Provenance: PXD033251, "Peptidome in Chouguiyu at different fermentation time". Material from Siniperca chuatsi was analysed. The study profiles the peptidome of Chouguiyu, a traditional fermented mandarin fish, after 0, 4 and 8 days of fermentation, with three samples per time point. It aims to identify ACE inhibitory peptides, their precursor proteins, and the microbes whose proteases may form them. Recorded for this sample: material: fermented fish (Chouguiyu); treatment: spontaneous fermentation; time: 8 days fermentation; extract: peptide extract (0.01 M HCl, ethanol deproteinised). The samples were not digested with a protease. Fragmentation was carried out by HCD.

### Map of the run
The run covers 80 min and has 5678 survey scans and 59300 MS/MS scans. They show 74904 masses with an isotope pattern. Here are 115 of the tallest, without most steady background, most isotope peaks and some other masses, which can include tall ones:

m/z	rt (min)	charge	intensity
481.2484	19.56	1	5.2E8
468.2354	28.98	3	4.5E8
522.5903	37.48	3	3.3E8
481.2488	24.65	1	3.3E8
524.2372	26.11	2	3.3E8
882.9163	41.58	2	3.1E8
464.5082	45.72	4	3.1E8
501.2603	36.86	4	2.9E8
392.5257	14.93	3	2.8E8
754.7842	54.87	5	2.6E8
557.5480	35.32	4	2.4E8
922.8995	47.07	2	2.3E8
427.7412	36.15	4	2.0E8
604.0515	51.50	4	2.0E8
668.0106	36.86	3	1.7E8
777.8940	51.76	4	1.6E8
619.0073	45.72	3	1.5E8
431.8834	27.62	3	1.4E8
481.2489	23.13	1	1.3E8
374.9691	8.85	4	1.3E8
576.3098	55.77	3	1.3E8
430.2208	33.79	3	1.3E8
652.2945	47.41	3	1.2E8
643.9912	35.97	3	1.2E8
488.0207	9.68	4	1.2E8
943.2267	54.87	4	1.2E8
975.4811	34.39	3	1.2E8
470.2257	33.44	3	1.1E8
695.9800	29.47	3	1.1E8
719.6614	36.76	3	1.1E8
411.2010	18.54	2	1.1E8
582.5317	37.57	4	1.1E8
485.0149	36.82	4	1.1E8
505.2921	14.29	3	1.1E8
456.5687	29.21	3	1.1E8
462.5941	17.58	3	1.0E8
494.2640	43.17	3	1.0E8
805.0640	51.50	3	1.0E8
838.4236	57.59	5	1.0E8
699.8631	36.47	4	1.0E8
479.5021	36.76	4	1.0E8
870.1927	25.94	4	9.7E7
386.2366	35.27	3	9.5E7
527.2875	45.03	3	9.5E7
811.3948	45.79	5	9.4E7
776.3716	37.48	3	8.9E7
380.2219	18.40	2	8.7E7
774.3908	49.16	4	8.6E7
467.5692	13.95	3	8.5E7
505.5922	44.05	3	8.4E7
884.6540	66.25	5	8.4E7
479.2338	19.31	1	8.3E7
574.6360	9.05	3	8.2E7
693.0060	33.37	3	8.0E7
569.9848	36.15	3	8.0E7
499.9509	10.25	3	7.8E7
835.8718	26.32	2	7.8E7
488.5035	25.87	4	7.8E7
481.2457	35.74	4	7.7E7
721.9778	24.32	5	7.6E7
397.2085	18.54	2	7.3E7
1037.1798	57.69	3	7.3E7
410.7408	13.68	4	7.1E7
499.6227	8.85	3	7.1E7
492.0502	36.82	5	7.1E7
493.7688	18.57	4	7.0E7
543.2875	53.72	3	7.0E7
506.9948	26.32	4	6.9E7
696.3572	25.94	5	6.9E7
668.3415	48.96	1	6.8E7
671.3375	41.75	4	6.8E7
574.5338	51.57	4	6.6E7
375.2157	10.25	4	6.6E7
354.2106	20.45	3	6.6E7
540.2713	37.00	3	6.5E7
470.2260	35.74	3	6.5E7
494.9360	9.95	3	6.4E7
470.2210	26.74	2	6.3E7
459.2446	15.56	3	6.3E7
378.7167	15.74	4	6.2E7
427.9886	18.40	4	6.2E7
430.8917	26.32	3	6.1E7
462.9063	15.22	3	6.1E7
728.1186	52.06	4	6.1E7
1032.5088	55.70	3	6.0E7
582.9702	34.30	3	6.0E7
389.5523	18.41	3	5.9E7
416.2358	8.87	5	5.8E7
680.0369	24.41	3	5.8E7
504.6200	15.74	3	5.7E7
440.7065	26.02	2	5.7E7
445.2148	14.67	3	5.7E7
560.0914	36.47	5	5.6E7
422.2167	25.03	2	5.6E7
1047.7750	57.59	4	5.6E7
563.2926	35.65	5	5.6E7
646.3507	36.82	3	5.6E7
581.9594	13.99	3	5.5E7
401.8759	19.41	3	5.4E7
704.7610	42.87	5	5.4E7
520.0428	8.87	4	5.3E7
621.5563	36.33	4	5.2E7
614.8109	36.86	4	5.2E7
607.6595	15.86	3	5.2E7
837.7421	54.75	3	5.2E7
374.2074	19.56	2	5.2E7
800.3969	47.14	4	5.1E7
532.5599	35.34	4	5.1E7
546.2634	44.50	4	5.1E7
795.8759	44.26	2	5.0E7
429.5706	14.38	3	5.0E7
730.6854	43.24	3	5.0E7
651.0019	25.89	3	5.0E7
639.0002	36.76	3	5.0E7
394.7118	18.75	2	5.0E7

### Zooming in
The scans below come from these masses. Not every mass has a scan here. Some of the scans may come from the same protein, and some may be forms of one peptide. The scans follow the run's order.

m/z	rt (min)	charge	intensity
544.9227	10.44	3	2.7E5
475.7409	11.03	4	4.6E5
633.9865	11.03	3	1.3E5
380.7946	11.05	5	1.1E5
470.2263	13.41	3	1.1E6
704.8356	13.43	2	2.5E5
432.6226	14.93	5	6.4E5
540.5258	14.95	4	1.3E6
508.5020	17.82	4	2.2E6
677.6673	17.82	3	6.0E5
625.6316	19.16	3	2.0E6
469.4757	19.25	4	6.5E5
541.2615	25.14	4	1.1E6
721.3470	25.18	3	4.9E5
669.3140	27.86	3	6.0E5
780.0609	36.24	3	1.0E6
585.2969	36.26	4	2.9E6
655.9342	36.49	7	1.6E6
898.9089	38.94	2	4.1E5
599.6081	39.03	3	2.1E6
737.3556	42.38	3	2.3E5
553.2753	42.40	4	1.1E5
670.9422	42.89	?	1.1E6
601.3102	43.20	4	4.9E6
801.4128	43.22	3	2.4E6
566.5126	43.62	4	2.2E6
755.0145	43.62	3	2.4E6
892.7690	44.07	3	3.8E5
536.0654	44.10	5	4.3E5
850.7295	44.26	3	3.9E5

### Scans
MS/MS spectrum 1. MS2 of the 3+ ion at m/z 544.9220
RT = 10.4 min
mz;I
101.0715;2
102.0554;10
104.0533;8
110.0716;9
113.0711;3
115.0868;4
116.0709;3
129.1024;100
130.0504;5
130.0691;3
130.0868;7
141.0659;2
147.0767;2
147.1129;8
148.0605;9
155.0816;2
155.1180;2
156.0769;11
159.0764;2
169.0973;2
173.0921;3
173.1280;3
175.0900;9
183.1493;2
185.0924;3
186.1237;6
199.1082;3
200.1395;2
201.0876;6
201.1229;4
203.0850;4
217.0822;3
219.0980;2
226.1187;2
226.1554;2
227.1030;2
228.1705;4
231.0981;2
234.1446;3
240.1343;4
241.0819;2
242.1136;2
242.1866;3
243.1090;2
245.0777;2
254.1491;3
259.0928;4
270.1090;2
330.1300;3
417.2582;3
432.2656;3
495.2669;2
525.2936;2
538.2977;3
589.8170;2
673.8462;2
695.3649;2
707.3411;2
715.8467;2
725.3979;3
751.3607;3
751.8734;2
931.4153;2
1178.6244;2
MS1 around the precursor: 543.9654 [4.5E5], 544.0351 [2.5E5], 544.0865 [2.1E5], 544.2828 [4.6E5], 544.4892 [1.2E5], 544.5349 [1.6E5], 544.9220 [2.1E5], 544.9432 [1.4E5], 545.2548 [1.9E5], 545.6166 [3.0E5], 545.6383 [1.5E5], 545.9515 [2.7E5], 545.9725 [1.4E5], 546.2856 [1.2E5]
Top candidate: MAEELKKEQDTSSH (90%)
Interpreted peaks:
156.0769,y1
243.1090,y2
931.4153,y8
715.8467,y12++
751.3607,y13++
203.0850,b2
175.0900,a2
101.0715,Q immonium
102.0554,E immonium
104.0533,M immonium
110.0716,H immonium

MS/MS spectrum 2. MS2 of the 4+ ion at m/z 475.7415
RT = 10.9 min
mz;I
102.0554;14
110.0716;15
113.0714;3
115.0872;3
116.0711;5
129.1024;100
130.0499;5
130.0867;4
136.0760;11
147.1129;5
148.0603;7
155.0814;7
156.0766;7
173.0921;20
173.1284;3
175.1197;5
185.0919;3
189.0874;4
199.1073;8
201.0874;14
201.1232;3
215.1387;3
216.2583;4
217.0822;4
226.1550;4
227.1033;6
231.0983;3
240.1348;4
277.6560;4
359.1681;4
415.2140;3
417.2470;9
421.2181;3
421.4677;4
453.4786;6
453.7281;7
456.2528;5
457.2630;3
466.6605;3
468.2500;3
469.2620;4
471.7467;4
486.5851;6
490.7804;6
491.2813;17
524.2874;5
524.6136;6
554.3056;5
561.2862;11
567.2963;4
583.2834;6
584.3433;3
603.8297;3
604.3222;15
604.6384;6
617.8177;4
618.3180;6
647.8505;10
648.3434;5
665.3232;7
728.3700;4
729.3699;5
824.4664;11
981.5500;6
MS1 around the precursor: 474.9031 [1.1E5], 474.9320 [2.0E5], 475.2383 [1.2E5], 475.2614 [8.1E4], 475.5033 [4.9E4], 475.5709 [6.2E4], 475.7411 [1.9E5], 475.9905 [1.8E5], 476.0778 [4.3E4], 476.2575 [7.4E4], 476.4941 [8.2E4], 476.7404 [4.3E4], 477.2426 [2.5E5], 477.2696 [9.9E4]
Top candidate: AEELKKEQDTSSHLER (99%)
Interpreted peaks:
175.1197,y1
417.2470,y3
554.3056,y4
277.6560,y4++
728.3700,y6
415.2140,y7++
665.3232,y11++
729.3699,y12++
486.5851,y12+++
567.2963,y14+++
201.0874,b2
173.0921,a2
102.0554,E immonium
110.0716,H immonium

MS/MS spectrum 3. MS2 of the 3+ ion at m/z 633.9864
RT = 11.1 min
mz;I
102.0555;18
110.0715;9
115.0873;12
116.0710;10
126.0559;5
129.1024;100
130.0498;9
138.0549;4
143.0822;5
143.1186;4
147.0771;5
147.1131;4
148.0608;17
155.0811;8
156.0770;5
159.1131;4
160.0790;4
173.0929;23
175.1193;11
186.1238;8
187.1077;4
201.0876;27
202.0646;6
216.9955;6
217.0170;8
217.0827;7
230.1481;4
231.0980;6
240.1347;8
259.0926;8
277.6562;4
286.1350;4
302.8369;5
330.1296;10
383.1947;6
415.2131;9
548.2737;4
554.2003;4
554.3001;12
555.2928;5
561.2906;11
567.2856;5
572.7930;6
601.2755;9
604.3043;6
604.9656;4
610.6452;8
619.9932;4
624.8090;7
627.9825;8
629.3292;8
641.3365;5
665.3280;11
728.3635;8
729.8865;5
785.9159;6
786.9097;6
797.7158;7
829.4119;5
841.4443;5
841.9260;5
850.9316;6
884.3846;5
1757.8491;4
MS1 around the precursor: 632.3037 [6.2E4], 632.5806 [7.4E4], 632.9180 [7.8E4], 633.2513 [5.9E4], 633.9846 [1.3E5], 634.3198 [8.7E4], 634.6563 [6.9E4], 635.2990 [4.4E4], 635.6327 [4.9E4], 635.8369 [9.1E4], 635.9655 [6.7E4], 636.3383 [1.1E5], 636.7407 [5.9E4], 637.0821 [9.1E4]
Same neutral mass as scan 2, in a different charge state and at about the same time. Recurring here: scan 2's b2, y1, y4, y4++, y6, y7++ and y11++.
Top candidate: AEELKKEQDTSSHLER (99%)
Interpreted peaks:
175.1193,y1
554.3001,y4
277.6562,y4++
641.3365,y5
728.3635,y6
829.4119,y7
415.2131,y7++
601.2755,y10++
665.3280,y11++
785.9159,y13++
201.0876,b2
330.1296,b3
841.9260,y14-NH3++
173.0929,a2
627.9825,precursor-H2O+++
102.0555,E immonium
110.0715,H immonium

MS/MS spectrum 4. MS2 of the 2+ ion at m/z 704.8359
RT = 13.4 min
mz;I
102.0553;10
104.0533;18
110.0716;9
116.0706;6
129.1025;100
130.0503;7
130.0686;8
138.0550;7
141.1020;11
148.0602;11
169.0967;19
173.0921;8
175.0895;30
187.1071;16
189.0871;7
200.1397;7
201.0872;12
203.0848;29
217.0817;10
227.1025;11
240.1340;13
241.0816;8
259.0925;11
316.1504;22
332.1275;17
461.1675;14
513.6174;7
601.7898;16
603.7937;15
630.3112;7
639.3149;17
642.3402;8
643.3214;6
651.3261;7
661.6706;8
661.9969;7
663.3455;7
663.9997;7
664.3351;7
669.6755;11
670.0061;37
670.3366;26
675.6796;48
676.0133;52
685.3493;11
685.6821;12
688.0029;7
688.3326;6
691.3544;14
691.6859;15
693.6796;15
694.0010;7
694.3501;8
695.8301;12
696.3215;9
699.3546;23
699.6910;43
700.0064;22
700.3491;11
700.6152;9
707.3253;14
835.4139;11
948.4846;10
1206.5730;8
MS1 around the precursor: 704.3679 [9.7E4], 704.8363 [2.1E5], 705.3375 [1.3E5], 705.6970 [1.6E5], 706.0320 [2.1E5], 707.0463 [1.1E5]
Relative to scan 1, this peptide measures about 224.09 Da lighter. Recurring here: scan 1's b2. Moved by the same mass, divided by the ion's charge: scan 1's y8 to 707.3253 (y6 here), y12++ to 603.7937 (y10++ here), y13++ to 639.3149 (y11++ here).
Top candidate: MAEELKKEQDTS (99%)
Interpreted peaks:
707.3253,y6
835.4139,y7
948.4846,y8
1206.5730,y10
603.7937,y10++
639.3149,y11++
203.0848,b2
332.1275,b3
461.1675,b4
601.7898,b10++
189.0871,y2-H2O
630.3112,y11-H2O++
175.0895,a2
695.8301,precursor-H2O++
696.3215,precursor-NH3++
102.0553,E immonium
104.0533,M immonium

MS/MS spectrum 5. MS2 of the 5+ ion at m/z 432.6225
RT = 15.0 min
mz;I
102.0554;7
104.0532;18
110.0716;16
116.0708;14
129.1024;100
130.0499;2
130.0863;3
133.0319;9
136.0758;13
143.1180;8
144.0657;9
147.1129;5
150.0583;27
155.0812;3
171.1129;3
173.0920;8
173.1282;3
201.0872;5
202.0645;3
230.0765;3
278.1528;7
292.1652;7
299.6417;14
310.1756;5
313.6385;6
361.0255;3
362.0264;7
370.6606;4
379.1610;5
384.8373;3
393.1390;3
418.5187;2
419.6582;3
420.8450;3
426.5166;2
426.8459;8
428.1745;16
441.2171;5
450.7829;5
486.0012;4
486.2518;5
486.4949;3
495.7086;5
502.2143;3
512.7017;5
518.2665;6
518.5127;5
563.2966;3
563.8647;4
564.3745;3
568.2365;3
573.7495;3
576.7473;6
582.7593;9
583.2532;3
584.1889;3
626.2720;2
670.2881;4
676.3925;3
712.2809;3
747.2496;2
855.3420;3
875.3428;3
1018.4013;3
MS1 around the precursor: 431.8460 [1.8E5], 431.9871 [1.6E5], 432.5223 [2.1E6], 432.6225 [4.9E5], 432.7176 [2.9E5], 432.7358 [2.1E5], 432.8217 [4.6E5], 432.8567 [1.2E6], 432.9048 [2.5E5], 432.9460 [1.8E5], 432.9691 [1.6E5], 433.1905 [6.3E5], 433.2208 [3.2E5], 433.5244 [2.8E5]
Top candidate: AEELKKEQDTSSHLERMK (90%)
Interpreted peaks:
147.1129,y1
278.1528,y2
563.2966,y4
201.0872,b2
129.1024,y1-H2O
130.0863,y1-NH3
173.0920,a2
102.0554,E immonium
104.0532,M immonium
110.0716,H immonium

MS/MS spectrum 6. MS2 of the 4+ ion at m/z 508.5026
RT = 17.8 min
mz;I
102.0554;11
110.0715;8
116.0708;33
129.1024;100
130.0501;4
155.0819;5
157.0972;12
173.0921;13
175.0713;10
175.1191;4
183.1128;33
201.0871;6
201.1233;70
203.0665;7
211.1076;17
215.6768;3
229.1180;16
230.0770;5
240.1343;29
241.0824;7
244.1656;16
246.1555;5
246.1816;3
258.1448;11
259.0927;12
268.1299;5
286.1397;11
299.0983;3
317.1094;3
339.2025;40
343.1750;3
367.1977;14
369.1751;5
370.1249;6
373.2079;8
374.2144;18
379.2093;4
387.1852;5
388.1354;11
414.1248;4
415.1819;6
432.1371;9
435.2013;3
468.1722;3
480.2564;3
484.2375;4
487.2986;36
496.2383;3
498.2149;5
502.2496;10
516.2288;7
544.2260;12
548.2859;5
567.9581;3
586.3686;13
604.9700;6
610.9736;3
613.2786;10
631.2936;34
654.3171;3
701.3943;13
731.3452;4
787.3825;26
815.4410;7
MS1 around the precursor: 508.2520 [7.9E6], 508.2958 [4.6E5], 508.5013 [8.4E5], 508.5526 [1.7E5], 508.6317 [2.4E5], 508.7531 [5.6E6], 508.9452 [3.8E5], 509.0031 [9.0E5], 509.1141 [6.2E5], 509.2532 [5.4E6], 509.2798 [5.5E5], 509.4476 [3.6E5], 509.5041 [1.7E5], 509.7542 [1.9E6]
Against scan 2, the neutral mass is about 131.04 Da heavier. Shared peaks include scan 2's b2. Moved by the same mass, divided by the ion's charge: that scan's y3 to 548.2859 (y4 here), y4++ to 343.1750 (y5++ here), y14+++ to 610.9736 (y15+++ here).
Top candidate: AEELKKEQDTSSHLERM (90%)
Interpreted peaks:
435.2013,y3
548.2859,y4
343.1750,y5++
229.1180,y5+++
567.9581,y14+++
610.9736,y15+++
201.0871,b2
173.0921,a2
102.0554,E immonium
110.0715,H immonium

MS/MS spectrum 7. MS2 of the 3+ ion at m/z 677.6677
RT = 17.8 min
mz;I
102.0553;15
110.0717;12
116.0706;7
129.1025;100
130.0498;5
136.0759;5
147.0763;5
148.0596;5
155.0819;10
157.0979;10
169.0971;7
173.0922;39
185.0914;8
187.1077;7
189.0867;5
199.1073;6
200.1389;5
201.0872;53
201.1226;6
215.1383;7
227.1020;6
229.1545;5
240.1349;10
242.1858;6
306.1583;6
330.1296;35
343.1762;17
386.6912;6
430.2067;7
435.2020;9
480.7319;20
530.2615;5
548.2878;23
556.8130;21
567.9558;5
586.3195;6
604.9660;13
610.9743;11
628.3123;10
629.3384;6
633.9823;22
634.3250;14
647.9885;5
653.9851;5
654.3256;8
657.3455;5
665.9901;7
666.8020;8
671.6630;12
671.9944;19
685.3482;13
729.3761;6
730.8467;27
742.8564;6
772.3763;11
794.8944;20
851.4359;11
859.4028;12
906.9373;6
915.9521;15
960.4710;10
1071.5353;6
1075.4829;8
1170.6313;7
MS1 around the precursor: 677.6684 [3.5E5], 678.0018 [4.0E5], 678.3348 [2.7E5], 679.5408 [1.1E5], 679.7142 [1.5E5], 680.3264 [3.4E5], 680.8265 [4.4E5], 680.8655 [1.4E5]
Same neutral mass as scan 6, in a different charge state and at about the same time. Shared peaks include that scan's b2, y3, y4, y5++, y14+++ and y15+++.
Top candidate: AEELKKEQDTSSHLERM (99%)
Interpreted peaks:
306.1583,y2
435.2020,y3
548.2878,y4
685.3482,y5
343.1762,y5++
772.3763,y6
386.6912,y6++
859.4028,y7
430.2067,y7++
960.4710,y8
480.7319,y8++
1075.4829,y9
666.8020,y11++
730.8467,y12++
794.8944,y13++
851.4359,y14++
567.9558,y14+++
915.9521,y15++
610.9743,y15+++
653.9851,y16+++
201.0872,b2
330.1296,b3
1071.5353,b9
906.9373,y15-H2O++
173.0922,a2
671.6630,precursor-H2O+++
671.9944,precursor-NH3+++
189.0867,int TS
242.1858,int LK
102.0553,E immonium
110.0717,H immonium
654.3256,y16+++ iso1

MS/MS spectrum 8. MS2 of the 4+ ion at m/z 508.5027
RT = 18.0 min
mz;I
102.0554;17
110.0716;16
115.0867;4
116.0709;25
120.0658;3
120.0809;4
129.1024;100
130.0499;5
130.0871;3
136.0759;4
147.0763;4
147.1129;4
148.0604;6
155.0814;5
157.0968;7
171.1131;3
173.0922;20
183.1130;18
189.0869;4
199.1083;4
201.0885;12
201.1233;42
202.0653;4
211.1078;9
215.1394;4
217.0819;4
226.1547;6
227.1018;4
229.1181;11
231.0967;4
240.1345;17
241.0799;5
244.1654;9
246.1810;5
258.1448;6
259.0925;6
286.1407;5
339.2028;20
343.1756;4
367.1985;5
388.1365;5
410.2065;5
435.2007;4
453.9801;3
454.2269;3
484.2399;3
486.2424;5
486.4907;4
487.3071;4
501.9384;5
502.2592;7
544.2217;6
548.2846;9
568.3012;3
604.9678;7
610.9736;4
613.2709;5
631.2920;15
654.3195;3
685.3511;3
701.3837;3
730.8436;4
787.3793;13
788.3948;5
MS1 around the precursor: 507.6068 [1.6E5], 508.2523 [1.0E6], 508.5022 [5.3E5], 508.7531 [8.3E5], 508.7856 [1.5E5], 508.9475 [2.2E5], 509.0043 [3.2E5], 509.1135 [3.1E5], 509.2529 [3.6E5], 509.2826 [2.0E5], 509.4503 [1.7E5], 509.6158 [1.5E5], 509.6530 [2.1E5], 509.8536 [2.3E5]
Same precursor as scan 6 and at about the same time. The peaks in common include scan 6's b2, y3, y4, y5++, y5+++ and y15+++.
Top candidate: AEELKKEQDTSSHLERM (90%)
Interpreted peaks:
435.2007,y3
548.2846,y4
685.3511,y5
343.1756,y5++
229.1181,y5+++
730.8436,y12++
610.9736,y15+++
201.0885,b2
173.0922,a2
102.0554,E immonium
110.0716,H immonium

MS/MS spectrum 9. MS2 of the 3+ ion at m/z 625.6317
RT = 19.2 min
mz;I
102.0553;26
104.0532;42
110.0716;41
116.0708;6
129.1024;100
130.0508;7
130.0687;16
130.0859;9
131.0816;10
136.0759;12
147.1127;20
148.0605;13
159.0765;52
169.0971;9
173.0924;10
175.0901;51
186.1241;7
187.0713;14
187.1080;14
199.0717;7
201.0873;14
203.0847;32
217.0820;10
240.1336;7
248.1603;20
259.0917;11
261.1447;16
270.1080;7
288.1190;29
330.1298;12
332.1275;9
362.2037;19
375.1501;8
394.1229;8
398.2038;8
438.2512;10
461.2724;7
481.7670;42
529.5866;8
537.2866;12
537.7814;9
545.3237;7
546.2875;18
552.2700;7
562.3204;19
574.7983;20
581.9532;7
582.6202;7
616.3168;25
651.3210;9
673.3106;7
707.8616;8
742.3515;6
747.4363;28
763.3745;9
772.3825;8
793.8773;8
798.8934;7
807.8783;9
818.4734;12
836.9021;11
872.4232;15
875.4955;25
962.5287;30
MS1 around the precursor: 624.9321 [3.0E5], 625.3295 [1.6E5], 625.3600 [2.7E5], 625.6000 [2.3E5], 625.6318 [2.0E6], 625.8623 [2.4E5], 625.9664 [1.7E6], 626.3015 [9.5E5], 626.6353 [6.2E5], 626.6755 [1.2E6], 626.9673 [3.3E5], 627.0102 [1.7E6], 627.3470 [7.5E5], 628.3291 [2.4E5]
Against scan 1, the neutral mass is about 242.13 Da heavier. Shared peaks include that scan's b2. Shifted by that mass, divided by the ion's charge: that scan's y1 to 398.2038 (y3 here), y12++ to 836.9021 (y14++ here), y13++ to 872.4232 (y15++ here).
Top candidate: MAEELKKEQDTSSHLE (99%)
Interpreted peaks:
148.0605,y1
261.1447,y2
398.2038,y3
673.3106,y6
651.3210,y11++
707.8616,y12++
772.3825,y13++
836.9021,y14++
872.4232,y15++
581.9532,y15+++
203.0847,b2
332.1275,b3
807.8783,b14++
130.0508,y1-H2O
763.3745,y13-H2O++
175.0901,a2
330.1298,int AEE
102.0553,E immonium
104.0532,M immonium
110.0716,H immonium

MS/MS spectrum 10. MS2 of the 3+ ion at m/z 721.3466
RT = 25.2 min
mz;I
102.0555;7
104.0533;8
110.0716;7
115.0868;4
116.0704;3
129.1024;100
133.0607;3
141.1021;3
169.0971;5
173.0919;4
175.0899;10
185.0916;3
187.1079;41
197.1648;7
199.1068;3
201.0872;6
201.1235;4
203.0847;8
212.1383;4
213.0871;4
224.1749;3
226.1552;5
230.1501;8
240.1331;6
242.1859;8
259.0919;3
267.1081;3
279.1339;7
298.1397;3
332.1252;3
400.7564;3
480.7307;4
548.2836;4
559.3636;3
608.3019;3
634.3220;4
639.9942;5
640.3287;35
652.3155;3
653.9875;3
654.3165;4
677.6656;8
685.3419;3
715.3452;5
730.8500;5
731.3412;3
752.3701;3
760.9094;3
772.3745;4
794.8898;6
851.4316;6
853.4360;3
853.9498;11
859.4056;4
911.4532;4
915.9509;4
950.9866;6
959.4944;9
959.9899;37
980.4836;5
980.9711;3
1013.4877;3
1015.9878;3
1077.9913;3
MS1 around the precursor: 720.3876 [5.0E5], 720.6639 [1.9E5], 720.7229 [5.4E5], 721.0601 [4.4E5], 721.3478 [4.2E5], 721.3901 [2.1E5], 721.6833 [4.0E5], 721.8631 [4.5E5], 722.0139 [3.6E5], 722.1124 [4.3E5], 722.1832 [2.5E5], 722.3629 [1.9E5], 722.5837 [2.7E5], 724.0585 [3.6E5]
Compared with scan 8, the neutral mass is about 131.04 Da heavier. The peaks in common include that scan's y4, y5 and y12++. Shifted by that mass: that scan's b2 to 332.1252 (b3 here).
Top candidate: MAEELKKEQDTSSHLERM (99%)
Interpreted peaks:
548.2836,y4
685.3419,y5
772.3745,y6
859.4056,y7
480.7307,y8++
730.8500,y12++
794.8898,y13++
851.4316,y14++
915.9509,y15++
980.4836,y16++
653.9875,y16+++
1015.9878,y17++
677.6656,y17+++
203.0847,b2
332.1252,b3
959.4944,b8
652.3155,b11++
175.0899,a2
715.3452,precursor-H2O+++
102.0555,E immonium
104.0533,M immonium
110.0716,H immonium
654.3165,y16+++ iso1

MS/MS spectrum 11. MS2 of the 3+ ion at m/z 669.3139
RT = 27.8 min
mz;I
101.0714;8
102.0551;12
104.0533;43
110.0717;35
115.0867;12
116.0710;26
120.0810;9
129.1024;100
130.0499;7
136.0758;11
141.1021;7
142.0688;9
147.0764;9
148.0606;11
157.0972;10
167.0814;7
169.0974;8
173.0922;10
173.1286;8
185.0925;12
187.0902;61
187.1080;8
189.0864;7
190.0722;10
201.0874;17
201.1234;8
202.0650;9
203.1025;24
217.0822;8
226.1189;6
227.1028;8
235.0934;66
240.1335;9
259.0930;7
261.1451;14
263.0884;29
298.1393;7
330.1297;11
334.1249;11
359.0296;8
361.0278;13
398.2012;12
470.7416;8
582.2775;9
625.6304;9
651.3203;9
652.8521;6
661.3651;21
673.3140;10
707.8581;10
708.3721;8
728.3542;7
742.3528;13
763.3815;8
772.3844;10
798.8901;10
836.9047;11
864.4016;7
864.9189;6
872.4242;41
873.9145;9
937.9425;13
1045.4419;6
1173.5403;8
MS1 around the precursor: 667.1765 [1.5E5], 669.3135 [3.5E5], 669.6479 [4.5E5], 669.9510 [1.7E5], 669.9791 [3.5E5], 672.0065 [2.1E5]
Relative to scan 9, the neutral mass is about 131.05 Da heavier. Recurring here: scan 9's y2, y3, y6, y11++, y12++, y13++, y14++ and y15++. Moved by the same mass, divided by the ion's charge: that scan's b2 to 334.1249 (b3 here), y15+++ to 625.6304 (y16+++ here).
Top candidate: MMAEELKKEQDTSSHLE (99%)
Interpreted peaks:
148.0606,y1
261.1451,y2
398.2012,y3
673.3140,y6
1045.4419,y9
1173.5403,y10
651.3203,y11++
707.8581,y12++
772.3844,y13++
836.9047,y14++
872.4242,y15++
937.9425,y16++
625.6304,y16+++
263.0884,b2
334.1249,b3
130.0499,y1-H2O
763.3815,y13-H2O++
235.0934,a2
330.1297,int AEE
101.0714,Q immonium
102.0551,E immonium
104.0533,M immonium
110.0717,H immonium

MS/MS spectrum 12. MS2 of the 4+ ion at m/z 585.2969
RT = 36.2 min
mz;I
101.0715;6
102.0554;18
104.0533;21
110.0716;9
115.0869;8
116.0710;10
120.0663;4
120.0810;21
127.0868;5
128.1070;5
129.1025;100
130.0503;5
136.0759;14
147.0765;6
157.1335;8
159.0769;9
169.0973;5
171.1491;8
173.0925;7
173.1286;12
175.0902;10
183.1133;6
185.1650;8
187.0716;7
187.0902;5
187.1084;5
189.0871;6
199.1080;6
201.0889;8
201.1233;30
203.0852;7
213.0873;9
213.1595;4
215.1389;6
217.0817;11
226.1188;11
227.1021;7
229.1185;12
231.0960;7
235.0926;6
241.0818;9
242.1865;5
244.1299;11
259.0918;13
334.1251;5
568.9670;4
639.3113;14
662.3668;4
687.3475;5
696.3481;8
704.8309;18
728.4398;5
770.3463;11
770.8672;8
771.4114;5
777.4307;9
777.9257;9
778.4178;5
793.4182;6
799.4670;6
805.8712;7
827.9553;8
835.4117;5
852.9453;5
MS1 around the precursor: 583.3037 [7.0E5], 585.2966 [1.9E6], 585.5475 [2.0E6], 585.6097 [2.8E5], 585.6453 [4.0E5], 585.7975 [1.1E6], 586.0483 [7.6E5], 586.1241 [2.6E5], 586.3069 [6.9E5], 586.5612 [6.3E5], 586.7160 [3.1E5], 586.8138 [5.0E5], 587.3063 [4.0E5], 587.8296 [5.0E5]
Top candidate: KKAITDAAMMAEELKKEQDTS (90%)
Interpreted peaks:
835.4117,y7
639.3113,y11++
704.8309,y12++
770.3463,y13++
805.8712,y14++
129.1025,b2++
728.4398,b7
799.4670,b8
189.0871,y2-H2O
334.1251,int AMM
101.0715,Q immonium
102.0554,E immonium
104.0533,M immonium

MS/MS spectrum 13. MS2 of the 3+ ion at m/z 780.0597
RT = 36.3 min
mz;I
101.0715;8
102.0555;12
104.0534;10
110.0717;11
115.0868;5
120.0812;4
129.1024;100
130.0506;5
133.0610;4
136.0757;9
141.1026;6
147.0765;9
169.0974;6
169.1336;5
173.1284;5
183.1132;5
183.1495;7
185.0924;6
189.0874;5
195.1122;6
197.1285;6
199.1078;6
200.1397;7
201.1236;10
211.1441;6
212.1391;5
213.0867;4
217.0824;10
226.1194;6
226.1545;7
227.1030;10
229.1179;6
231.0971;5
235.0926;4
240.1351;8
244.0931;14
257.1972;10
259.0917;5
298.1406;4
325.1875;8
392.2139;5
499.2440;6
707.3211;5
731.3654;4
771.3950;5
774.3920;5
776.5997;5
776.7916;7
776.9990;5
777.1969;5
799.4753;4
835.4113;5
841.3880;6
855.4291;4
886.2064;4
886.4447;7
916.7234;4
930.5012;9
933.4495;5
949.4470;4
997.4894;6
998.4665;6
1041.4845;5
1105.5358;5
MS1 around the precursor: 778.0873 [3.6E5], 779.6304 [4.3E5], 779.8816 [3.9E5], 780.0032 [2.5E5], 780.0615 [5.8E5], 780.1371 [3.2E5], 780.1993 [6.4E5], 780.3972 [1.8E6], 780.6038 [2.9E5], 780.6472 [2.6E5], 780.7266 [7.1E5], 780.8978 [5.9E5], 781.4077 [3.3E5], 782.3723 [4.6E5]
Same neutral mass as scan 12, in a different charge state and at about the same time. Recurring here: scan 12's b2++, b8 and y7.
Top candidate: KKAITDAAMMAEELKKEQDTS (90%)
Interpreted peaks:
707.3211,y6
835.4113,y7
841.3880,y15++
949.4470,y17++
1041.4845,y19++
1105.5358,y20++
257.1972,b2
129.1024,b2++
799.4753,b8
930.5012,b9
189.0874,y2-H2O
774.3920,precursor-NH3+++
101.0715,Q immonium
102.0555,E immonium
104.0534,M immonium

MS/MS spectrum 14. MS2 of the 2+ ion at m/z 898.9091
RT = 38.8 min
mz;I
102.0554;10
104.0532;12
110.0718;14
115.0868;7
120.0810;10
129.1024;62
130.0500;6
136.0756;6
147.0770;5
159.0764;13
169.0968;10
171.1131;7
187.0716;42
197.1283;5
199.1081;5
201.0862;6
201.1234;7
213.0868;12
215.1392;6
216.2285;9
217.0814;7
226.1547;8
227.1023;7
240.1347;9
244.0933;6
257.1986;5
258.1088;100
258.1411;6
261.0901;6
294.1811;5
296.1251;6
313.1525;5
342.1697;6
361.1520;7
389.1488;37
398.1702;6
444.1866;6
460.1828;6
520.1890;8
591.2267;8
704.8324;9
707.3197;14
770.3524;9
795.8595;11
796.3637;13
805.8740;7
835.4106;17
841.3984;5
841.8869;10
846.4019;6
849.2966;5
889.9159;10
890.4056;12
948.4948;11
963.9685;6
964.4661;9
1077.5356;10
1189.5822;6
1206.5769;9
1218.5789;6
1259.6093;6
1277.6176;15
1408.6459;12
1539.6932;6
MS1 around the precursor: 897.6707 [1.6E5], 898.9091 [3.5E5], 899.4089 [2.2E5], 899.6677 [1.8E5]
Compared with scan 4, the neutral mass is about 388.15 Da heavier. Recurring here: that scan's y6, y7, y8 and y10. Moved by the same mass, divided by the ion's charge: that scan's b2 to 591.2267 (b6 here), b4 to 849.2966 (b8 here), b10++ to 795.8595 (b14++ here).
Top candidate: DAAMMAEELKKEQDTS (99%)
Interpreted peaks:
707.3197,y6
835.4106,y7
948.4948,y8
1077.5356,y9
1206.5769,y10
1277.6176,y11
1408.6459,y12
704.8324,y12++
1539.6932,y13
770.3524,y13++
805.8740,y14++
841.3984,y15++
187.0716,b2
258.1088,b3
389.1488,b4
520.1890,b5
591.2267,b6
849.2966,b8
1218.5789,b11
795.8595,b14++
1259.6093,y11-H2O
159.0764,a2
361.1520,a4
201.0862,int AE
217.0814,int DT
244.0933,int QD
257.1986,int KK
102.0554,E immonium
104.0532,M immonium
796.3637,b14++ iso1

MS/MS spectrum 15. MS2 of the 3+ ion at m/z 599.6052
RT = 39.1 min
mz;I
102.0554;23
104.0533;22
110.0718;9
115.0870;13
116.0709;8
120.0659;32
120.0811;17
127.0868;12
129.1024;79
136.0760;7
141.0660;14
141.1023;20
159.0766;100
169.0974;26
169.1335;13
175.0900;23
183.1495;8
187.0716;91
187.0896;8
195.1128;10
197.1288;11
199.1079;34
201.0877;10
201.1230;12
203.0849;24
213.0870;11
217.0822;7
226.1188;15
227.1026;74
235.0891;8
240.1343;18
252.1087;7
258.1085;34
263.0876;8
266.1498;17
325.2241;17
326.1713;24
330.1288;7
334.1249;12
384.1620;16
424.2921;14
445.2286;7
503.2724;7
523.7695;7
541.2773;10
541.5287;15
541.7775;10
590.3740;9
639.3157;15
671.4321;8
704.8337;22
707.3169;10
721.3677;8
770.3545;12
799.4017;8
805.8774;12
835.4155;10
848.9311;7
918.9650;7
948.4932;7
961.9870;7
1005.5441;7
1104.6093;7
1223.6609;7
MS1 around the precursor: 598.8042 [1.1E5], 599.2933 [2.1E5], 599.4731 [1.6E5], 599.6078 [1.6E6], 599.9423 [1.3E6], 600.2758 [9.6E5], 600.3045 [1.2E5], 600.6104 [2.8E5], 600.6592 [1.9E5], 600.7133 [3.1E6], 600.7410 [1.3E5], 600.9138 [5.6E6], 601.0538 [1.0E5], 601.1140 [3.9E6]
Same neutral mass as scan 14, at another charge and at about the same time. Recurring here: that scan's b2, b3, y6, y7, y8, y12++, y13++ and y14++.
Top candidate: DAAMMAEELKKEQDTS (90%)
Interpreted peaks:
707.3169,y6
835.4155,y7
948.4932,y8
639.3157,y11++
704.8337,y12++
770.3545,y13++
805.8774,y14++
187.0716,b2
258.1085,b3
159.0766,a2
330.1288,int AEE
334.1249,int AMM
102.0554,E immonium
104.0533,M immonium

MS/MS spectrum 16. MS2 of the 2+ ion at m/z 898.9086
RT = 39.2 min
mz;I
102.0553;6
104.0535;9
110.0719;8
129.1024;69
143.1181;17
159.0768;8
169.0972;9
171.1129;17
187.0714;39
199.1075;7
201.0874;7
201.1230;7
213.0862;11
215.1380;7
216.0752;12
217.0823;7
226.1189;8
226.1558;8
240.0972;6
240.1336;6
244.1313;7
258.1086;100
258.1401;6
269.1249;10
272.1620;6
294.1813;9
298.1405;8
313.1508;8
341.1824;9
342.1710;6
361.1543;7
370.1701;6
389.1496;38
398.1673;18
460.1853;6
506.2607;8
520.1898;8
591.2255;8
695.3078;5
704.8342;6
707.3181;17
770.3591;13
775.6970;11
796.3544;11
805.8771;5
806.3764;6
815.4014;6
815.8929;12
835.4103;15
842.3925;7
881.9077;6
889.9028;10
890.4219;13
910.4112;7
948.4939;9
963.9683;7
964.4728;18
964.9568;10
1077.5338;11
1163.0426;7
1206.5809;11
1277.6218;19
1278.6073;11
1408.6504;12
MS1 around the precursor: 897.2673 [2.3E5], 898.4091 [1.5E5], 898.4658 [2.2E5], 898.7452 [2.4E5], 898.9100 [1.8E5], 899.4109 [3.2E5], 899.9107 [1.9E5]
Same precursor as scan 14 and at about the same time. Recurring here: that scan's y8, y9, y10, y11, y12, y12++, y13++ and y14++.
Top candidate: DAAMMAEELKKEQDTS (99%)
Interpreted peaks:
707.3181,y6
835.4103,y7
948.4939,y8
1077.5338,y9
1206.5809,y10
1277.6218,y11
1408.6504,y12
704.8342,y12++
770.3591,y13++
805.8771,y14++
187.0714,b2
258.1086,b3
389.1496,b4
520.1898,b5
591.2255,b6
240.0972,b3-H2O
159.0768,a2
361.1543,a4
889.9028,precursor-H2O++
201.0874,int AE
217.0823,int DT
102.0553,E immonium
104.0535,M immonium
806.3764,y14++ iso1

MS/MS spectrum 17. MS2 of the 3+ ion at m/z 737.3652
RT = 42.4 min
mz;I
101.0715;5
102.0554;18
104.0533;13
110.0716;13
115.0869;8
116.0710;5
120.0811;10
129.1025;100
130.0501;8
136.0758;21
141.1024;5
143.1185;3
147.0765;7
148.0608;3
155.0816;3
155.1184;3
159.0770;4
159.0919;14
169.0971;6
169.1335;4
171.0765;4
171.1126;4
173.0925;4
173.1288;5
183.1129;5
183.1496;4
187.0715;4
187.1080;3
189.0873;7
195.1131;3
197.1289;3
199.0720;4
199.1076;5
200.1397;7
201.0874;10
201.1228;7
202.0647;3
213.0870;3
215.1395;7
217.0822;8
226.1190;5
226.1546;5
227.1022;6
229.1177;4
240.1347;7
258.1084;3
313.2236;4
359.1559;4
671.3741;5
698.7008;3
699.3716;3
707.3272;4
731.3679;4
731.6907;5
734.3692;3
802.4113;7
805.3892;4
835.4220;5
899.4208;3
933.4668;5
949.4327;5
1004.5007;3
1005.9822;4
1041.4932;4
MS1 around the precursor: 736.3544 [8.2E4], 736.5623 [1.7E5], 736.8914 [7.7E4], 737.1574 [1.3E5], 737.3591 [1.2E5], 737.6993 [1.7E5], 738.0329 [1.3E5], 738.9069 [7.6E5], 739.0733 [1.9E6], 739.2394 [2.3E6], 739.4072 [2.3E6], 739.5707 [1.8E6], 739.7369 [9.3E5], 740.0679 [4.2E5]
Against scan 13, this peptide measures about 128.08 Da lighter. Shared peaks include that scan's y6, y7, y17++ and y19++. Shifted by that mass: scan 13's b9 to 802.4113 (b8 here).
Top candidate: KAITDAAMMAEELKKEQDTS (90%)
Interpreted peaks:
707.3272,y6
835.4220,y7
949.4327,y17++
1005.9822,y18++
1041.4932,y19++
200.1397,b2
313.2236,b3
671.3741,b7
802.4113,b8
933.4668,b9
1004.5007,b10
189.0873,y2-H2O
183.1129,b2-NH3
731.3679,precursor-H2O+++
731.6907,precursor-NH3+++
101.0715,Q immonium
102.0554,E immonium
104.0533,M immonium

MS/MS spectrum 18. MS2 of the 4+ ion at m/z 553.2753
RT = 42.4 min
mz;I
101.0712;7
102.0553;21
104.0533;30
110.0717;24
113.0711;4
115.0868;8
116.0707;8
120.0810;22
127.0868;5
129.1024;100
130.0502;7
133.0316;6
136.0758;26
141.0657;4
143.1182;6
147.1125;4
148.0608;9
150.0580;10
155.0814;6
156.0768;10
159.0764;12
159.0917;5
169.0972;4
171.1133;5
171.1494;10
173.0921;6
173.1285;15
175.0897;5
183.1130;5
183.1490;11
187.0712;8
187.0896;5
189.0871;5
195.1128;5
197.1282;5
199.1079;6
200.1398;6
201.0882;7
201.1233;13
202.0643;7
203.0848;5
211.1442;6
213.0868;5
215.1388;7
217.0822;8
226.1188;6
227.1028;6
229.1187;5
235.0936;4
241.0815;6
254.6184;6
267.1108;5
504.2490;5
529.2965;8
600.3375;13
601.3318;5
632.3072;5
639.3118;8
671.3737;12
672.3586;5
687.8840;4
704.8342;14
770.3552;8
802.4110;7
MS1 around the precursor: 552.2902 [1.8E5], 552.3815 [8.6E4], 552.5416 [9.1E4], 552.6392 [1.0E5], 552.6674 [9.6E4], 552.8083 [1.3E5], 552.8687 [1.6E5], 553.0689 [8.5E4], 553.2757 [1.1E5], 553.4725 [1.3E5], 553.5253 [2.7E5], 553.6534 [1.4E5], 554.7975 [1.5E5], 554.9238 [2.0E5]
The same neutral mass as scan 17, in a different charge state and at about the same time. The peaks in common include that scan's b2, b7 and b8.
Top candidate: KAITDAAMMAEELKKEQDTS (90%)
Interpreted peaks:
639.3118,y11++
704.8342,y12++
770.3552,y13++
200.1398,b2
529.2965,b5
600.3375,b6
671.3737,b7
802.4110,b8
189.0871,y2-H2O
183.1130,b2-NH3
101.0712,Q immonium
102.0553,E immonium
104.0533,M immonium

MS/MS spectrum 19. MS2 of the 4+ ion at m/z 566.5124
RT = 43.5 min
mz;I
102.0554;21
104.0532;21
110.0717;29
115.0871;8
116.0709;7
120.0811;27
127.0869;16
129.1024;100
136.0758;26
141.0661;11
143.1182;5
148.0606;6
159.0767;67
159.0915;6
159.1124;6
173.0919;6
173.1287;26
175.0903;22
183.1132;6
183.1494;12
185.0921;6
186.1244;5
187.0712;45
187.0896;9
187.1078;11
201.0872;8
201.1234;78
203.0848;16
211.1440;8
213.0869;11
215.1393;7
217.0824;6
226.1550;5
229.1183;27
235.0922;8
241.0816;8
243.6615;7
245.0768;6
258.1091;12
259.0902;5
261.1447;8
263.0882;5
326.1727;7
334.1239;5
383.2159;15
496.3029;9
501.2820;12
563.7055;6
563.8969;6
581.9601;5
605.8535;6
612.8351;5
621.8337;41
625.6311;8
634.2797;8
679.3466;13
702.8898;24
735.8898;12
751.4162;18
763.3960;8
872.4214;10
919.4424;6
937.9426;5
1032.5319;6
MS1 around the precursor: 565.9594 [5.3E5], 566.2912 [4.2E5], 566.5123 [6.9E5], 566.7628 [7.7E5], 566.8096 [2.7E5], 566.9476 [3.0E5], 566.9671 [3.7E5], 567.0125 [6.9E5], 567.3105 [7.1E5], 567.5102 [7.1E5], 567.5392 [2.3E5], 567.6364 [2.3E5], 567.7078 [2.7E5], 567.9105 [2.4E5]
Relative to scan 11, this peptide measures about 257.10 Da heavier. The peaks in common include scan 11's y1, y2, y15++, y16++ and y16+++.
Top candidate: DAAMMAEELKKEQDTSSHLE (90%)
Interpreted peaks:
148.0606,y1
261.1447,y2
872.4214,y15++
937.9426,y16++
625.6311,y16+++
187.0712,b2
258.1091,b3
159.0767,a2
334.1239,int AMM
102.0554,E immonium
104.0532,M immonium
110.0717,H immonium

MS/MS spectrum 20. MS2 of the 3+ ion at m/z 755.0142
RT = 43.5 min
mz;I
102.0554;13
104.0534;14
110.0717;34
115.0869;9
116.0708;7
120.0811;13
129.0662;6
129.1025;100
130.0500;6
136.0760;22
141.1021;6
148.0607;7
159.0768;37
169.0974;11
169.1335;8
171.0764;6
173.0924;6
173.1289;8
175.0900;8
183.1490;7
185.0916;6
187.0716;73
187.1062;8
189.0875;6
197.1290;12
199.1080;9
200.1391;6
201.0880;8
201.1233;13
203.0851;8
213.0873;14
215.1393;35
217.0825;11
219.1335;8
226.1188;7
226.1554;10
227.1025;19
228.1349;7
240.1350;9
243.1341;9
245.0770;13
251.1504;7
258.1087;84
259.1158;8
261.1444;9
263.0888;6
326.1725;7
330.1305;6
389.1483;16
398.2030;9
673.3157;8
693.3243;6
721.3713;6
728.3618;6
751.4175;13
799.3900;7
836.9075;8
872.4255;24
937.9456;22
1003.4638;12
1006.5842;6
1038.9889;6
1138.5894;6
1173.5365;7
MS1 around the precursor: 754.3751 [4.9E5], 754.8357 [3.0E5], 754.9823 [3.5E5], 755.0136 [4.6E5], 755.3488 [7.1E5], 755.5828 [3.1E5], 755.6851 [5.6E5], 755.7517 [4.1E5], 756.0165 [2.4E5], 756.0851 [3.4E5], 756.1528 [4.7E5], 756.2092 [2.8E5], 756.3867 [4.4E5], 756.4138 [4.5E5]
Same neutral mass as scan 19, at another charge and at about the same time. Shared peaks include scan 19's b2, b3, y1, y2, y15++ and y16++.
Top candidate: DAAMMAEELKKEQDTSSHLE (99%)
Interpreted peaks:
148.0607,y1
261.1444,y2
398.2030,y3
673.3157,y6
1173.5365,y10
836.9075,y14++
872.4255,y15++
937.9456,y16++
1003.4638,y17++
1038.9889,y18++
187.0716,b2
258.1087,b3
389.1483,b4
130.0500,y1-H2O
243.1341,y2-H2O
159.0768,a2
171.0764,int TS-H2O
173.0924,int AE-CO
175.0900,int AM-CO
189.0875,int TS
201.0880,int AE
203.0851,int AM
217.0825,int DT
251.1504,int HL
263.0888,int MM
330.1305,int AEE
102.0554,E immonium
104.0534,M immonium
110.0717,H immonium

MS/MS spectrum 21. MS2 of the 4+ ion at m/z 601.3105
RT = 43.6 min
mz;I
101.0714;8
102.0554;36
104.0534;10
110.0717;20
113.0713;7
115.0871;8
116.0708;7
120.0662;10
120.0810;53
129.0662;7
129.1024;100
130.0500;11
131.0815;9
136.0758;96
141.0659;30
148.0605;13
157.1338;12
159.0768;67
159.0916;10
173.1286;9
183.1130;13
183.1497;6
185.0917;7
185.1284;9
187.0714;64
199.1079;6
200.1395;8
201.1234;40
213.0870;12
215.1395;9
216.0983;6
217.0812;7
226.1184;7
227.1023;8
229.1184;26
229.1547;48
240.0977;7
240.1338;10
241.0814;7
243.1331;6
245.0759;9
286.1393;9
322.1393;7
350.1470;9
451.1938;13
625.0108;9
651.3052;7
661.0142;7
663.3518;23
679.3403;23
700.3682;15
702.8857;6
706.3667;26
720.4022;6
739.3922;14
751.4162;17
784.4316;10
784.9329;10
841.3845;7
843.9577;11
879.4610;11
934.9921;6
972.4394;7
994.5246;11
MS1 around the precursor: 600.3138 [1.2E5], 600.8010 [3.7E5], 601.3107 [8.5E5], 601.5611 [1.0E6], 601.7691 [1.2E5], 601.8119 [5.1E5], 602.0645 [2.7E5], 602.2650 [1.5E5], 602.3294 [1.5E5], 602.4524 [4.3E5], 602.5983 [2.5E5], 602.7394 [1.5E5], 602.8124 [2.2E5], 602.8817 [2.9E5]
Top candidate: GEVEDSVQEARNAEEKAKKAIT (90%)
Interpreted peaks:
120.0662,y1
843.9577,y15++
625.0108,y17+++
994.5246,y18++
663.3518,y18+++
706.3667,y19+++
739.3922,y20+++
187.0714,b2
286.1393,b3
102.0554,y1-H2O
215.1395,y2-H2O
159.0768,a2
101.0714,Q immonium

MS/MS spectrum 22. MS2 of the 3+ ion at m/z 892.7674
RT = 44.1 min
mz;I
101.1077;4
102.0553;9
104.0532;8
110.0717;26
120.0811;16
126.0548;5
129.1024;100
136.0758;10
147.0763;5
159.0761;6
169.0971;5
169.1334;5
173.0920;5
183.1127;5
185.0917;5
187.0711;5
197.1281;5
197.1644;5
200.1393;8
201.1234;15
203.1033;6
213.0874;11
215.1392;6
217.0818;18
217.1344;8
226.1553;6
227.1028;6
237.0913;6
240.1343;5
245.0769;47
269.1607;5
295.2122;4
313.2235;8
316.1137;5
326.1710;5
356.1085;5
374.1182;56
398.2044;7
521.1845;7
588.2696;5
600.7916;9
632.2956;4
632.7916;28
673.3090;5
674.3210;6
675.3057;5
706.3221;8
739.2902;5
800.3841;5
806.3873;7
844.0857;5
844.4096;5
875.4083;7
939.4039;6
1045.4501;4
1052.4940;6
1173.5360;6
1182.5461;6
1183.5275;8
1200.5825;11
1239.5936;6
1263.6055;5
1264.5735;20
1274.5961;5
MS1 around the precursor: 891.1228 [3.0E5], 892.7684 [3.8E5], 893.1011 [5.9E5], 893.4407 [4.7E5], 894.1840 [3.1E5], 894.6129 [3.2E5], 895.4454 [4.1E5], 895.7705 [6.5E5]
Compared with scan 20, the neutral mass is about 413.26 Da heavier. Recurring here: scan 20's y3, y6 and y10.
Top candidate: KAITDAAMMAEELKKEQDTSSHLE (90%)
Interpreted peaks:
398.2044,y3
673.3090,y6
1045.4501,y9
1173.5360,y10
1182.5461,y21++
1274.5961,y23++
200.1393,b2
313.2235,b3
183.1127,b2-NH3
295.2122,b3-H2O
101.1077,a1
102.0553,E immonium
104.0532,M immonium
110.0717,H immonium

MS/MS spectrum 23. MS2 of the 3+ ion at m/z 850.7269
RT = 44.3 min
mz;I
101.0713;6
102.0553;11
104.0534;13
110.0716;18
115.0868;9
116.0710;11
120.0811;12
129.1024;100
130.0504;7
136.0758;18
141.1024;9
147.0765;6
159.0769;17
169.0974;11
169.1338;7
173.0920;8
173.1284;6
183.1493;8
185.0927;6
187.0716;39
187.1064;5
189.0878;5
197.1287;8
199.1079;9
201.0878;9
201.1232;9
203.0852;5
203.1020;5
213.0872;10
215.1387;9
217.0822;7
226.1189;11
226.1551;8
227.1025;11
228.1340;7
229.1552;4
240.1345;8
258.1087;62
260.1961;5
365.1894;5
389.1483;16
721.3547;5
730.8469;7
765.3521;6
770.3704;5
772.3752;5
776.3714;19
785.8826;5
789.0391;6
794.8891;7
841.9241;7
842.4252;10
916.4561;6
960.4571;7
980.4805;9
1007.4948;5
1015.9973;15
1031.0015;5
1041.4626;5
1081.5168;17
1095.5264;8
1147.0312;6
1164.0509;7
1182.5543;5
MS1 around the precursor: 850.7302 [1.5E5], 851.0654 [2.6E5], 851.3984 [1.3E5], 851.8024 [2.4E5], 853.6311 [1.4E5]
Compared with scan 20, the neutral mass is about 287.14 Da heavier. Recurring here: that scan's b2, b3 and b4. Shifted by that mass, divided by the ion's charge: that scan's y6 to 960.4571 (y8 here), y14++ to 980.4805 (y16++ here), y15++ to 1015.9973 (y17++ here), y16++ to 1081.5168 (y18++ here), y17++ to 1147.0312 (y19++ here).
Top candidate: DAAMMAEELKKEQDTSSHLERM (80%); else DAAMMAEELKKEQDTSAHLERM[+15.9949] (10%)
More than one peptide fits the precursor and some of the fragments.
Interpreted peaks, taking the likeliest candidate:
772.3752,y6
960.4571,y8
730.8469,y12++
794.8891,y13++
980.4805,y16++
1015.9973,y17++
1081.5168,y18++
1147.0312,y19++
1182.5543,y20++
187.0716,b2
258.1087,b3
389.1483,b4
785.8826,y13-H2O++
842.4252,y14-H2O++
1007.4948,y17-NH3++
159.0769,a2
101.0713,Q immonium
102.0553,E immonium
104.0534,M immonium
110.0716,H immonium

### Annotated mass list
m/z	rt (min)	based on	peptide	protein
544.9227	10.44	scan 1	MAEELKKEQDTSSH	Fast skeletal muscle myosin heavy chain isoform 3 (G0YU50)
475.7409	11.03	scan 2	AEELKKEQDTSSHLER	Fast skeletal muscle myosin heavy chain isoform 3 (G0YU50)
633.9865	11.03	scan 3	AEELKKEQDTSSHLER	Fast skeletal muscle myosin heavy chain isoform 3 (G0YU50)
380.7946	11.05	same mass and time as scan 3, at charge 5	AEELKKEQDTSSHLER	Fast skeletal muscle myosin heavy chain isoform 3 (G0YU50)
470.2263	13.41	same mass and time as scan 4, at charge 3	MAEELKKEQDTS	Fast skeletal muscle myosin heavy chain isoform 3 (G0YU50)
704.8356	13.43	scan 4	MAEELKKEQDTS	Fast skeletal muscle myosin heavy chain isoform 3 (G0YU50)
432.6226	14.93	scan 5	AEELKKEQDTSSHLERMK	Fast skeletal muscle myosin heavy chain isoform 3 (G0YU50)
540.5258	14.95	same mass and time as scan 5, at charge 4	AEELKKEQDTSSHLERMK	Fast skeletal muscle myosin heavy chain isoform 3 (G0YU50)
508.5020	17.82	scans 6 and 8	AEELKKEQDTSSHLERM	Fast skeletal muscle myosin heavy chain isoform 3 (G0YU50)
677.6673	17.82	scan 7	AEELKKEQDTSSHLERM	Fast skeletal muscle myosin heavy chain isoform 3 (G0YU50)
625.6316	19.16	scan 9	MAEELKKEQDTSSHLE	Fast skeletal muscle myosin heavy chain isoform 3 (G0YU50)
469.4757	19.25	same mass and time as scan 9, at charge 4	MAEELKKEQDTSSHLE	Fast skeletal muscle myosin heavy chain isoform 3 (G0YU50)
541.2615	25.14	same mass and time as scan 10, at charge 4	MAEELKKEQDTSSHLERM	Fast skeletal muscle myosin heavy chain isoform 3 (G0YU50)
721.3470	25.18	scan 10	MAEELKKEQDTSSHLERM	Fast skeletal muscle myosin heavy chain isoform 3 (G0YU50)
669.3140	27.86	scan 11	MMAEELKKEQDTSSHLE	Fast skeletal muscle myosin heavy chain isoform 3 (G0YU50)
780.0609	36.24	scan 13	KKAITDAAMMAEELKKEQDTS	Fast skeletal muscle myosin heavy chain isoform 3 (G0YU50)
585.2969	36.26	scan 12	KKAITDAAMMAEELKKEQDTS	Fast skeletal muscle myosin heavy chain isoform 3 (G0YU50)
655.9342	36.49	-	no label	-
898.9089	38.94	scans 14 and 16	DAAMMAEELKKEQDTS	Fast skeletal muscle myosin heavy chain isoform 3 (G0YU50)
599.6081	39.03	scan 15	DAAMMAEELKKEQDTS	Fast skeletal muscle myosin heavy chain isoform 3 (G0YU50)
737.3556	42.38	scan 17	KAITDAAMMAEELKKEQDTS	Fast skeletal muscle myosin heavy chain isoform 3 (G0YU50)
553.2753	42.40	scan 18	KAITDAAMMAEELKKEQDTS	Fast skeletal muscle myosin heavy chain isoform 3 (G0YU50)
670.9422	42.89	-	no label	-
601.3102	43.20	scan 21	GEVEDSVQEARNAEEKAKKAIT	Fast skeletal muscle myosin heavy chain isoform 3 (G0YU50)
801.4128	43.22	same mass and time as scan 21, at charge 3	GEVEDSVQEARNAEEKAKKAIT	Fast skeletal muscle myosin heavy chain isoform 3 (G0YU50)
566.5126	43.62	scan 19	DAAMMAEELKKEQDTSSHLE	Fast skeletal muscle myosin heavy chain isoform 3 (G0YU50)
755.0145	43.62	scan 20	DAAMMAEELKKEQDTSSHLE	Fast skeletal muscle myosin heavy chain isoform 3 (G0YU50)
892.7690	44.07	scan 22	KAITDAAMMAEELKKEQDTSSHLE	Fast skeletal muscle myosin heavy chain isoform 3 (G0YU50)
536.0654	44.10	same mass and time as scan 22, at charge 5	KAITDAAMMAEELKKEQDTSSHLE	Fast skeletal muscle myosin heavy chain isoform 3 (G0YU50)
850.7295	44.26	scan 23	DAAMMAEELKKEQDTSSHLERM (uncertain)	Fast skeletal muscle myosin heavy chain isoform 3 (G0YU50), if the peptide is right

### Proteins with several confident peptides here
- Scans 1, 2, 3, 4, 5, 6, 7, 8, 9, 10, 11, 12, 13, 14, 15, 16, 17, 18, 19, 20, 21 and 22: 14 peptides of Fast skeletal muscle myosin heavy chain isoform 3 (G0YU50, Siniperca chuatsi). These scans cover residues 1742-1786 of its 1937 residues. Scan 23 may belong here too.